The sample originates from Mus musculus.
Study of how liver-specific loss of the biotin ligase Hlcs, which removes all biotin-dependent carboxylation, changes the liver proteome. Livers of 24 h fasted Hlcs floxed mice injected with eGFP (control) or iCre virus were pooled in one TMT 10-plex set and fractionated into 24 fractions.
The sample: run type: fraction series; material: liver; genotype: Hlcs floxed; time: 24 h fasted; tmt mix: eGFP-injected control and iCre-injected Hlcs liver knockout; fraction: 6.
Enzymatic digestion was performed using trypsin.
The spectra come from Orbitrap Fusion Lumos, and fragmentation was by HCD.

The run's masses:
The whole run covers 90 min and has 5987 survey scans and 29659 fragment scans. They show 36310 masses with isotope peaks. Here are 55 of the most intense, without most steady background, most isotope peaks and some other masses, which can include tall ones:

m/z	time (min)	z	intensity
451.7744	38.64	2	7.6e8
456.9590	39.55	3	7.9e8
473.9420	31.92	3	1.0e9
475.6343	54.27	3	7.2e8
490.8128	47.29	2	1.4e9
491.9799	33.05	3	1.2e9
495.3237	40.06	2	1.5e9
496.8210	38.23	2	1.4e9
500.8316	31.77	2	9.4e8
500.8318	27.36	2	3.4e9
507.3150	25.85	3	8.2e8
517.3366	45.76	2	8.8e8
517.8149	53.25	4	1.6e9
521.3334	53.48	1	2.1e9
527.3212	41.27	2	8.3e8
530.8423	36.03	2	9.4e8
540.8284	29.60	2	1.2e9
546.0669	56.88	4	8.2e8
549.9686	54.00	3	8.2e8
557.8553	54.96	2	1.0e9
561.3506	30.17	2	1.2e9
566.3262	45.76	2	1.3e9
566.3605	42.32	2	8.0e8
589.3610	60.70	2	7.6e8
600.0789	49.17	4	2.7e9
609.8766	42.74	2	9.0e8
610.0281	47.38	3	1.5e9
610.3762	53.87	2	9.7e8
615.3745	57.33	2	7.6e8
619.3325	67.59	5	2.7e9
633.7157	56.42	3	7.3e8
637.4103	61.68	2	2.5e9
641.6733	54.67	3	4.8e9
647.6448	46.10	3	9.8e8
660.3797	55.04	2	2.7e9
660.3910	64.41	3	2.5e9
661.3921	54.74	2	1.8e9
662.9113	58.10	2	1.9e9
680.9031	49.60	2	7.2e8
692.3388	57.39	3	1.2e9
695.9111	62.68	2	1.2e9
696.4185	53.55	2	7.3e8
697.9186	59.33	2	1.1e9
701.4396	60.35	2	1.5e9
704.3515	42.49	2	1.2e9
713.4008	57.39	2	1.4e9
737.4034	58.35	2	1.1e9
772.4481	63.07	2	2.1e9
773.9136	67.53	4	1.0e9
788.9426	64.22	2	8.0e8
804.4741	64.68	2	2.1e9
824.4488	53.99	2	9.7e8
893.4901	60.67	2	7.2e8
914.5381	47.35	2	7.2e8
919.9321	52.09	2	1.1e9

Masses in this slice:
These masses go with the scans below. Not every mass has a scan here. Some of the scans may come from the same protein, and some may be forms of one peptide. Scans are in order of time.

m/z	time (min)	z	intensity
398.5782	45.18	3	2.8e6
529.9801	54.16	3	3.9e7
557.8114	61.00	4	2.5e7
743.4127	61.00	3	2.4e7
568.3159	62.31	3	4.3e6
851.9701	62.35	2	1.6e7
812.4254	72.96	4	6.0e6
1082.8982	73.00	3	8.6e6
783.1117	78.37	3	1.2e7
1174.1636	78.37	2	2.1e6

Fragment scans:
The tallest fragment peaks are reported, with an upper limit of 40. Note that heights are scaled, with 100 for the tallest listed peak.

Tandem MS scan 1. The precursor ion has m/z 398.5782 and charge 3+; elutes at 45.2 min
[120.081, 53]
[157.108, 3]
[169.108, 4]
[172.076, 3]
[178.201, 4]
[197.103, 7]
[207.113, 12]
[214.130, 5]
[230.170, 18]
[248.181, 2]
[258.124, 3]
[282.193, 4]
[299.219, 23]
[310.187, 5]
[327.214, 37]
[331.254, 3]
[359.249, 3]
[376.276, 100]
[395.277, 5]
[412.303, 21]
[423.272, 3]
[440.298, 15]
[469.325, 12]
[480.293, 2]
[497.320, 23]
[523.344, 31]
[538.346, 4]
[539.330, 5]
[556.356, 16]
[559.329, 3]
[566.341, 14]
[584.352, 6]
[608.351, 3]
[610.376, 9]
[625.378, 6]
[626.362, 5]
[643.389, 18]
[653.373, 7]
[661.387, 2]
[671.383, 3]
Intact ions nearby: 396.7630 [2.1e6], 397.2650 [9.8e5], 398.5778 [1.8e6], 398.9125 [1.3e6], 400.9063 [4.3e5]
Annotated peaks:
m/z 120.081: immonium F
m/z 197.103: b2-17
m/z 214.130: b2
m/z 230.170: intact tag
m/z 299.219: a3
m/z 310.187: b3-17
m/z 327.214: b3
m/z 359.249: y1-17
m/z 376.276: y1
m/z 412.303: a4
m/z 423.272: b4-17
m/z 440.298: b4
m/z 469.325: a5
m/z 480.293: b5-17
m/z 497.320: b5
m/z 523.344: y2
m/z 556.356: a6
m/z 566.341: b6-18
m/z 584.352: b6
m/z 610.376: y3
m/z 643.389: a7
m/z 653.373: b7-18
m/z 671.383: b7
Rank 1: RGLLGSSFK(tmt)
Confidence: very high

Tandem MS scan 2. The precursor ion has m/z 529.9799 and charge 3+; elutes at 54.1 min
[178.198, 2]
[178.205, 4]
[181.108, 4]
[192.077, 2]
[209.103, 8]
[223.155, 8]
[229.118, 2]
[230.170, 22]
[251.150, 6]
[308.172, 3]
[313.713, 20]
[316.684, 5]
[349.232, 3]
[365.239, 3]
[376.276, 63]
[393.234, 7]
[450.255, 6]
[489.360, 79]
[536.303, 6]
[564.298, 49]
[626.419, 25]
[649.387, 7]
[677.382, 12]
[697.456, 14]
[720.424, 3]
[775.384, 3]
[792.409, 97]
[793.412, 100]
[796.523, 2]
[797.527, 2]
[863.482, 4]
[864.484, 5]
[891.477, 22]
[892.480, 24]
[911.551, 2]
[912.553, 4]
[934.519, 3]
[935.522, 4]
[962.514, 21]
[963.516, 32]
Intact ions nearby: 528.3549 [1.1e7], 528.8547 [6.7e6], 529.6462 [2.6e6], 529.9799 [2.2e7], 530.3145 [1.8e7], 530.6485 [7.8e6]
Annotated peaks:
m/z 181.108: internal AH-28
m/z 209.103: internal AH
m/z 223.155: internal HL-28
m/z 229.118: internal ID
m/z 230.170: intact tag
m/z 251.150: internal HL
m/z 308.172: internal VAH
m/z 313.713: y3^2+
m/z 349.232: y4^2+
m/z 365.239: a1
m/z 376.276: y1
m/z 393.234: b1
m/z 450.255: b2
m/z 489.360: y2
m/z 536.303: a3
m/z 564.298: b3
m/z 626.419: y3
m/z 649.387: a4
m/z 677.382: b4
m/z 697.456: y4
m/z 775.384: b5-17
m/z 792.409: b5
m/z 793.412: b5 iso1
m/z 796.523: y5
m/z 797.527: y5 iso1
m/z 863.482: a6
m/z 891.477: b6
m/z 892.480: b6 iso1
m/z 911.551: y6
m/z 934.519: a7
m/z 962.514: b7
Rank 1: (tmt)-YGNIDVAHLK(tmt)
Confidence: very high

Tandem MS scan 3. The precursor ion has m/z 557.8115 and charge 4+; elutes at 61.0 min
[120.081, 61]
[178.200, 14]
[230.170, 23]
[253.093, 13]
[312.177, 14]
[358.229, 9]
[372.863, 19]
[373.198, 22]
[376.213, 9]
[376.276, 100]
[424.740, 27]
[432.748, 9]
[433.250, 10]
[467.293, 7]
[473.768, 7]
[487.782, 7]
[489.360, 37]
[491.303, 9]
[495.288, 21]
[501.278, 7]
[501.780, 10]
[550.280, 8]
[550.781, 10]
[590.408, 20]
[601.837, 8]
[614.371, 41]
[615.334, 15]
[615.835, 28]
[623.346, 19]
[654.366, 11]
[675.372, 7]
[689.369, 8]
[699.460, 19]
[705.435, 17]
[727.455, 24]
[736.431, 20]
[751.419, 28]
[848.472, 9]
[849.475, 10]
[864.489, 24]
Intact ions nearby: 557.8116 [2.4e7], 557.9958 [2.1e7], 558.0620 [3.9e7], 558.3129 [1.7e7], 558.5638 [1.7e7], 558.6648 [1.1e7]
Annotated peaks:
m/z 120.081: immonium F
m/z 230.170: intact tag
m/z 253.093: internal HD
m/z 312.177: b4^2+
m/z 358.229: b2
m/z 372.863: b8^3+
m/z 373.198: b8^3+ iso1
m/z 376.276: y1
m/z 432.748: b6^2+
m/z 467.293: a3
m/z 489.360: y2
m/z 495.288: b3
m/z 501.278: b7^2+
m/z 550.280: b8-17^2+
m/z 550.781: b8-17^2+ iso1
m/z 590.408: y3
m/z 615.334: b9^2+
m/z 623.346: b4
m/z 705.435: y4
m/z 736.431: b5
m/z 864.489: b6
Rank 1: (tmt)-AGHQLQHDLFFDTLK(tmt)
Confidence: very high

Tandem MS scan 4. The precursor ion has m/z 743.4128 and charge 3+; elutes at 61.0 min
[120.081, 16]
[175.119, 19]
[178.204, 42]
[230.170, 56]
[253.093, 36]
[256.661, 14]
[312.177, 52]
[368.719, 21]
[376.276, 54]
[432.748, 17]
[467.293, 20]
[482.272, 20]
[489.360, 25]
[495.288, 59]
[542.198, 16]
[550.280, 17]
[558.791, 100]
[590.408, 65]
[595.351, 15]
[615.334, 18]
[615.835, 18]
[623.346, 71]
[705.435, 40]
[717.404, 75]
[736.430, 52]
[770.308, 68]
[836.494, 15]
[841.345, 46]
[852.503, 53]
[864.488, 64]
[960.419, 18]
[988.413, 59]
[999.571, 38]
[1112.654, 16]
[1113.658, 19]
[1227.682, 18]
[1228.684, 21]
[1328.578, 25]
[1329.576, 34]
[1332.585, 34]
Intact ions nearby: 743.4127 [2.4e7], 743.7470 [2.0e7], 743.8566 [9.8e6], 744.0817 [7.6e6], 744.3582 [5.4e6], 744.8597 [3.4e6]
The same neutral mass as scan 3, at another charge and at about the same time. Shared peaks include that scan's b5, b6, b6^2+, b9^2+, y1, y2, y3 and y4.
Annotated peaks:
m/z 120.081: immonium F
m/z 230.170: intact tag
m/z 253.093: internal HD
m/z 312.177: b4^2+
m/z 368.719: b5^2+
m/z 376.276: y1
m/z 432.748: b6^2+
m/z 467.293: a3
m/z 489.360: y2
m/z 495.288: b3
m/z 550.280: b8-17^2+
m/z 558.791: b8^2+
m/z 590.408: y3
m/z 595.351: a4
m/z 615.334: b9^2+
m/z 615.835: b9^2+ iso1
m/z 623.346: b4
m/z 705.435: y4
m/z 736.430: b5
m/z 836.494: a6
m/z 852.503: y5
m/z 864.488: b6
m/z 999.571: y6
m/z 1112.654: y7
m/z 1113.658: y7 iso1
m/z 1227.682: y8
m/z 1228.684: y8 iso1
Rank 1: (tmt)-AGHQLQHDLFFDTLK(tmt)
Confidence: very high

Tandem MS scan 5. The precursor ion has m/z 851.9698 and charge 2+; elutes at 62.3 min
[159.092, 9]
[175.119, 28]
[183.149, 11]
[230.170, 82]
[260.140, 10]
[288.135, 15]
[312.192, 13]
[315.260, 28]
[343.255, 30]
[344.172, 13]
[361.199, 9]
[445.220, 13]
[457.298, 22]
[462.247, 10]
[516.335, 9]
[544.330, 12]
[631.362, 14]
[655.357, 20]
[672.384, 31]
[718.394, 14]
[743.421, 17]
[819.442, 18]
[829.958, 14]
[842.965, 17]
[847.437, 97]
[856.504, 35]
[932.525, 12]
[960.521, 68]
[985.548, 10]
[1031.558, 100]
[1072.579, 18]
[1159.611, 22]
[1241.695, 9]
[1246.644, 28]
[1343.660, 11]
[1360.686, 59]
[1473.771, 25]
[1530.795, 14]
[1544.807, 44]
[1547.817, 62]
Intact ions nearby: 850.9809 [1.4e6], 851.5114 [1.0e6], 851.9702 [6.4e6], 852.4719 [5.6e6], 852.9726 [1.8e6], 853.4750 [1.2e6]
Annotated peaks:
m/z 159.092: immonium W
m/z 175.119: y1
m/z 230.170: intact tag
m/z 260.140: internal TW-28
m/z 288.135: internal TW
m/z 312.192: internal PIT
m/z 315.260: a1
m/z 343.255: b1
m/z 344.172: y2-17
m/z 361.199: y2
m/z 445.220: y3-17
m/z 457.298: b2
m/z 462.247: y3
m/z 516.335: a3
m/z 544.330: b3
m/z 631.362: b4
m/z 655.357: y5-17
m/z 672.384: y5
m/z 718.394: b5
m/z 743.421: y6
m/z 819.442: a6
m/z 842.965: prec-18^2+
m/z 847.437: b6
m/z 856.504: y7
m/z 932.525: a7
m/z 960.521: b7
m/z 985.548: y8
m/z 1031.558: b8
m/z 1072.579: y9
m/z 1159.611: y10
m/z 1241.695: b10
m/z 1246.644: y11
m/z 1343.660: y12-17
m/z 1360.686: y12
Rank 1: (tmt)-LNSSSELAPITWR
Confidence: very high

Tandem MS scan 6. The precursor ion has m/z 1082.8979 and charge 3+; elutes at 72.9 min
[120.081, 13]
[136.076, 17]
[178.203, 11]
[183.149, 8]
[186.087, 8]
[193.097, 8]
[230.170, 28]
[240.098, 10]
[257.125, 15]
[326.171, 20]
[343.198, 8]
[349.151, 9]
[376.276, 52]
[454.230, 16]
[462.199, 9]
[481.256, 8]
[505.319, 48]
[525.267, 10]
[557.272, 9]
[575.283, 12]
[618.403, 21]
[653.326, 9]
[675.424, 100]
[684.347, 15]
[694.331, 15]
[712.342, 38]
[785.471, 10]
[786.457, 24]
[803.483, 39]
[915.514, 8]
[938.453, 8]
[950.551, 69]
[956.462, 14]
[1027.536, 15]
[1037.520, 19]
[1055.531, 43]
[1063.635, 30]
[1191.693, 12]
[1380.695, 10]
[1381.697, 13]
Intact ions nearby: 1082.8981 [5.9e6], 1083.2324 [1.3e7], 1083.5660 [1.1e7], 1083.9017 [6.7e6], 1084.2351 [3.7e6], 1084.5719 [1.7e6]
Annotated peaks:
m/z 120.081: immonium F
m/z 136.076: immonium Y
m/z 186.087: internal AN
m/z 230.170: intact tag
m/z 257.125: internal QQ
m/z 326.171: internal PLD
m/z 349.151: internal QGY
m/z 376.276: y1
m/z 454.230: internal PLDQ
m/z 462.199: b4
m/z 481.256: internal HPFV
m/z 505.319: y2
m/z 525.267: internal PLDQA
m/z 557.272: b5-18
m/z 575.283: b5
m/z 618.403: y3
m/z 653.326: internal PLDQAQ
m/z 675.424: y4
m/z 684.347: a6
m/z 694.331: b6-18
m/z 712.342: b6
m/z 785.471: y5-18
m/z 786.457: y5-17
m/z 803.483: y5
m/z 938.453: b8-18
m/z 950.551: y6
m/z 956.462: b8
m/z 1027.536: a9
m/z 1037.520: b9-18
m/z 1055.531: b9
m/z 1063.635: y7
m/z 1191.693: y8
m/z 1380.695: b12
m/z 1381.697: b12 iso1
Rank 1: EFANIHPFVPLDQAQGYQQLFQGLEK(tmt)
Confidence: very high

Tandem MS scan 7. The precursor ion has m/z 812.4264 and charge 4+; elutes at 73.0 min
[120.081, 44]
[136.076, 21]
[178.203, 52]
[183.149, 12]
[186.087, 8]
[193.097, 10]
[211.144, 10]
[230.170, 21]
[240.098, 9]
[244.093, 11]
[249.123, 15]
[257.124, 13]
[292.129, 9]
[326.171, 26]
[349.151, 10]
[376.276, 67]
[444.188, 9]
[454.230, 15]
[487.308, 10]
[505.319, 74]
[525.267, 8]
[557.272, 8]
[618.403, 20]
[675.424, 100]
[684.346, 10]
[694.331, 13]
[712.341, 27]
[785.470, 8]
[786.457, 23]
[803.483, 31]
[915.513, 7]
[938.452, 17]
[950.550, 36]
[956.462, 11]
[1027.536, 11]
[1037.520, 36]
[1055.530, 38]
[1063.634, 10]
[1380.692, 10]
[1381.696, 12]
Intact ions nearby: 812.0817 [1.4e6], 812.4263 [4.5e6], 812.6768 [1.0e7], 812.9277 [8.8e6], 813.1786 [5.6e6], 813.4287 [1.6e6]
The same neutral mass as scan 6, in a different charge state and at about the same time. The peaks in common include that scan's b12, y1, y2, y3, y4, y5, y6 and y7.
Annotated peaks:
m/z 120.081: immonium F
m/z 136.076: immonium Y
m/z 183.149: internal PL-28
m/z 186.087: internal AN
m/z 211.144: internal PL
m/z 230.170: intact tag
m/z 244.093: internal DQ
m/z 249.123: a2
m/z 257.124: internal QQ
m/z 292.129: internal YQ
m/z 326.171: internal PLD
m/z 349.151: internal QGY
m/z 376.276: y1
m/z 444.188: b4-18
m/z 454.230: internal PLDQ
m/z 487.308: y2-18
m/z 505.319: y2
m/z 525.267: internal PLDQA
m/z 557.272: b5-18
m/z 618.403: y3
m/z 675.424: y4
m/z 684.346: a6
m/z 694.331: b6-18
m/z 712.341: b6
m/z 785.470: y5-18
m/z 786.457: y5-17
m/z 803.483: y5
m/z 938.452: b8-18
m/z 950.550: y6
m/z 956.462: b8
m/z 1027.536: a9
m/z 1037.520: b9-18
m/z 1055.530: b9
m/z 1063.634: y7
m/z 1380.692: b12
m/z 1381.696: b12 iso1
Rank 1: EFANIHPFVPLDQAQGYQQLFQGLEK(tmt)
Confidence: high

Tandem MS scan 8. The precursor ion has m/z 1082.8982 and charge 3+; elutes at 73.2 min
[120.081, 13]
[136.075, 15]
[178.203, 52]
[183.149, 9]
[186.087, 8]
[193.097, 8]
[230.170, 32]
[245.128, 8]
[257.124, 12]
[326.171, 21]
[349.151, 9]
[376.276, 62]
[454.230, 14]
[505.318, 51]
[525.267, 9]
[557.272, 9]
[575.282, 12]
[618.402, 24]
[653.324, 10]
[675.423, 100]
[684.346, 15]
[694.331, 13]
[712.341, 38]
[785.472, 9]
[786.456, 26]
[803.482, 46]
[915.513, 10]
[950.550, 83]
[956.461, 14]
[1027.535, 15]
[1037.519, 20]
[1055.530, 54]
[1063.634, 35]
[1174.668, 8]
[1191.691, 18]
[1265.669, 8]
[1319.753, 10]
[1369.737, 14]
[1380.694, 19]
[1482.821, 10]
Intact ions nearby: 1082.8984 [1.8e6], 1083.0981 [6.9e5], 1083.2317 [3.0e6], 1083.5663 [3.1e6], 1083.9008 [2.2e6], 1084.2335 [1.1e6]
Same precursor as scan 6 and at about the same time. Shared peaks include scan 6's y1, y2, y3, y4, y5, y6, y7 and y8.
Annotated peaks:
m/z 120.081: immonium F
m/z 136.075: immonium Y
m/z 186.087: internal AN
m/z 230.170: intact tag
m/z 245.128: internal PF
m/z 257.124: internal QQ
m/z 326.171: internal PLD
m/z 349.151: internal QGY
m/z 376.276: y1
m/z 454.230: internal PLDQ
m/z 505.318: y2
m/z 525.267: internal PLDQA
m/z 557.272: b5-18
m/z 575.282: b5
m/z 618.402: y3
m/z 653.324: internal PLDQAQ
m/z 675.423: y4
m/z 684.346: a6
m/z 694.331: b6-18
m/z 712.341: b6
m/z 785.472: y5-18
m/z 786.456: y5-17
m/z 803.482: y5
m/z 950.550: y6
m/z 956.461: b8
m/z 1027.535: a9
m/z 1037.519: b9-18
m/z 1055.530: b9
m/z 1063.634: y7
m/z 1174.668: y8-17
m/z 1191.691: y8
m/z 1265.669: b11
m/z 1319.753: y9
m/z 1380.694: b12
m/z 1482.821: y10
Rank 1: EFANIHPFVPLDQAQGYQQLFQGLEK(tmt)
Confidence: very high

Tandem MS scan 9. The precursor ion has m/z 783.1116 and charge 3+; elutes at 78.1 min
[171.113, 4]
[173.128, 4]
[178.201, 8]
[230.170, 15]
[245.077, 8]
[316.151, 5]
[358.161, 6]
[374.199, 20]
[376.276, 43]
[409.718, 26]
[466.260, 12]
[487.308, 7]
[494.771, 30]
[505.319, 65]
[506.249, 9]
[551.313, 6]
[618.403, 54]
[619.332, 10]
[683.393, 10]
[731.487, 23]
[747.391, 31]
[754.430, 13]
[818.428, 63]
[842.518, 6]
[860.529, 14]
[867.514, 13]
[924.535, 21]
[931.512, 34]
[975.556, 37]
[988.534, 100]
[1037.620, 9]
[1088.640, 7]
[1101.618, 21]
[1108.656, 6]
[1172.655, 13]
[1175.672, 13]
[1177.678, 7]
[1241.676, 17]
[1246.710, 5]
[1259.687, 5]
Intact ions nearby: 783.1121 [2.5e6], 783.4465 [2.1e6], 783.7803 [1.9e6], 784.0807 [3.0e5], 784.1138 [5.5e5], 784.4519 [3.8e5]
Annotated peaks:
m/z 171.113: internal LG
m/z 230.170: intact tag
m/z 245.077: internal DE
m/z 316.151: internal SID
m/z 358.161: internal IDE
m/z 376.276: y1
m/z 487.308: y2-18
m/z 505.319: y2
m/z 506.249: b2
m/z 618.403: y3
m/z 619.332: b3
m/z 683.393: b4-64
m/z 731.487: y4
m/z 747.391: b4
m/z 754.430: b5-64
m/z 818.428: b5
m/z 842.518: y5-18
m/z 860.529: y5
m/z 867.514: b6-64
m/z 924.535: b7-64
m/z 931.512: b6
m/z 975.556: y6
m/z 988.534: b7
m/z 1037.620: b8-64
m/z 1088.640: y7
m/z 1101.618: b8
m/z 1108.656: b9-64
m/z 1172.655: b9
m/z 1175.672: y8
m/z 1241.676: b10-18
m/z 1246.710: y9
m/z 1259.687: b10
Rank 1: (tmt)-EM(ox)LQALGLASIDELIEK(tmt)
Confidence: very high

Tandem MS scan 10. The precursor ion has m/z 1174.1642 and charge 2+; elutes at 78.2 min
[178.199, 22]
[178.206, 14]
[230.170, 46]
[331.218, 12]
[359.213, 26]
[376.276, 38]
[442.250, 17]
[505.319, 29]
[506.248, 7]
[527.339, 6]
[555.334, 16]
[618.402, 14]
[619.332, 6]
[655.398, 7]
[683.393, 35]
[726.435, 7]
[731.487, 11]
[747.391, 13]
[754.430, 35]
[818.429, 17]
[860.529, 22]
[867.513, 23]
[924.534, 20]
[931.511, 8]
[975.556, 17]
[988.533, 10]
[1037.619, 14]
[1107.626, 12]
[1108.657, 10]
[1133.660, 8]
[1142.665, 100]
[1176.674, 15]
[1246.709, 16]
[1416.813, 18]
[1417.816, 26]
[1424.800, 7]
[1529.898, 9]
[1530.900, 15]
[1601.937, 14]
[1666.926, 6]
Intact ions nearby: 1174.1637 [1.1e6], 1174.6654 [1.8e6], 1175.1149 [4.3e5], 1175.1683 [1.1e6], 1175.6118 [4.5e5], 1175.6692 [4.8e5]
The same neutral mass as scan 9, in a different charge state and at about the same time. The peaks in common include scan 9's b7, y1, y2, y3, y4, y5, y6 and y9.
Annotated peaks:
m/z 230.170: intact tag
m/z 331.218: a1
m/z 359.213: b1
m/z 376.276: y1
m/z 442.250: b2-64
m/z 505.319: y2
m/z 506.248: b2
m/z 555.334: b3-64
m/z 618.402: y3
m/z 619.332: b3
m/z 683.393: b4-64
m/z 731.487: y4
m/z 747.391: b4
m/z 754.430: b5-64
m/z 818.429: b5
m/z 860.529: y5
m/z 867.513: b6-64
m/z 924.534: b7-64
m/z 931.511: b6
m/z 975.556: y6
m/z 988.533: b7
m/z 1037.619: b8-64
m/z 1108.657: b9-64
m/z 1246.709: y9
m/z 1416.813: y11
m/z 1417.816: y11 iso1
m/z 1529.898: y12
m/z 1530.900: y12 iso1
Rank 1: (tmt)-EM(ox)LQALGLASIDELIEK(tmt)
Confidence: very high

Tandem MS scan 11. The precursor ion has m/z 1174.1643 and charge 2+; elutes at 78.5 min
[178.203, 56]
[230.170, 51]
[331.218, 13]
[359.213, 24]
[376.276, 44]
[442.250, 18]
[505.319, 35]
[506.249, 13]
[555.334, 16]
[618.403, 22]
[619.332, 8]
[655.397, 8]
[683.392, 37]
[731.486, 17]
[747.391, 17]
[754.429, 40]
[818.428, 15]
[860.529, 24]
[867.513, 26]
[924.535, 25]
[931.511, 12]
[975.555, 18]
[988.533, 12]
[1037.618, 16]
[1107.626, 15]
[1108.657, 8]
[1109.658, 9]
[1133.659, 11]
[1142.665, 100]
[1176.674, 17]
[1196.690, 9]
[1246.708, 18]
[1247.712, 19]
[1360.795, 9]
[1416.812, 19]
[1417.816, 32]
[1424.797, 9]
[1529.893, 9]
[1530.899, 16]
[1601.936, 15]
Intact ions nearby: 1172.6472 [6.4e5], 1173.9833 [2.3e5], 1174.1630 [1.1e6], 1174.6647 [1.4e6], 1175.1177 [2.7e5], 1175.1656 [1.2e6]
The same precursor as scan 10 and at about the same time. The peaks in common include scan 10's y2, y3, y4, y5, y6, y9, y11 and y12.
Annotated peaks:
m/z 230.170: intact tag
m/z 331.218: a1
m/z 359.213: b1
m/z 376.276: y1
m/z 442.250: b2-64
m/z 505.319: y2
m/z 506.249: b2
m/z 555.334: b3-64
m/z 618.403: y3
m/z 619.332: b3
m/z 683.392: b4-64
m/z 731.486: y4
m/z 747.391: b4
m/z 754.429: b5-64
m/z 818.428: b5
m/z 860.529: y5
m/z 867.513: b6-64
m/z 924.535: b7-64
m/z 931.511: b6
m/z 975.555: y6
m/z 988.533: b7
m/z 1037.618: b8-64
m/z 1108.657: b9-64
m/z 1109.658: b9-64 iso1
m/z 1246.708: y9
m/z 1247.712: y9 iso1
m/z 1416.812: y11
m/z 1417.816: y11 iso1
m/z 1529.893: y12
m/z 1530.899: y12 iso1
Rank 1: (tmt)-EM(ox)LQALGLASIDELIEK(tmt)
Confidence: very high

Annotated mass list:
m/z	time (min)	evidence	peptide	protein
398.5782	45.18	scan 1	RGLLGSSFK(tmt)	Gldc
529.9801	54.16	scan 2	(tmt)-YGNIDVAHLK(tmt)	Gldc
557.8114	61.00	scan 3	(tmt)-AGHQLQHDLFFDTLK(tmt)	Gldc
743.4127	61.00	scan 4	(tmt)-AGHQLQHDLFFDTLK(tmt)	Gldc
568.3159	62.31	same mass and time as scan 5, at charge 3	(tmt)-LNSSSELAPITWR	Gldc
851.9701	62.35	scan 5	(tmt)-LNSSSELAPITWR	Gldc
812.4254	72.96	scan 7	EFANIHPFVPLDQAQGYQQLFQGLEK(tmt)	Gldc
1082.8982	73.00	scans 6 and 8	EFANIHPFVPLDQAQGYQQLFQGLEK(tmt)	Gldc
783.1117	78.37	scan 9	(tmt)-EM(ox)LQALGLASIDELIEK(tmt)	Gldc
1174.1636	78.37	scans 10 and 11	(tmt)-EM(ox)LQALGLASIDELIEK(tmt)	Gldc

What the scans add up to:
- Scans 1, 2, 3, 4, 5, 6, 7, 8, 9, 10 and 11: 6 peptides of Glycine dehydrogenase (decarboxylating), mitochondrial (Gldc, Q91W43). These scans cover residues 82-98, 430-444, 511-519, 567-605 and 678-687 of its 1025 residues.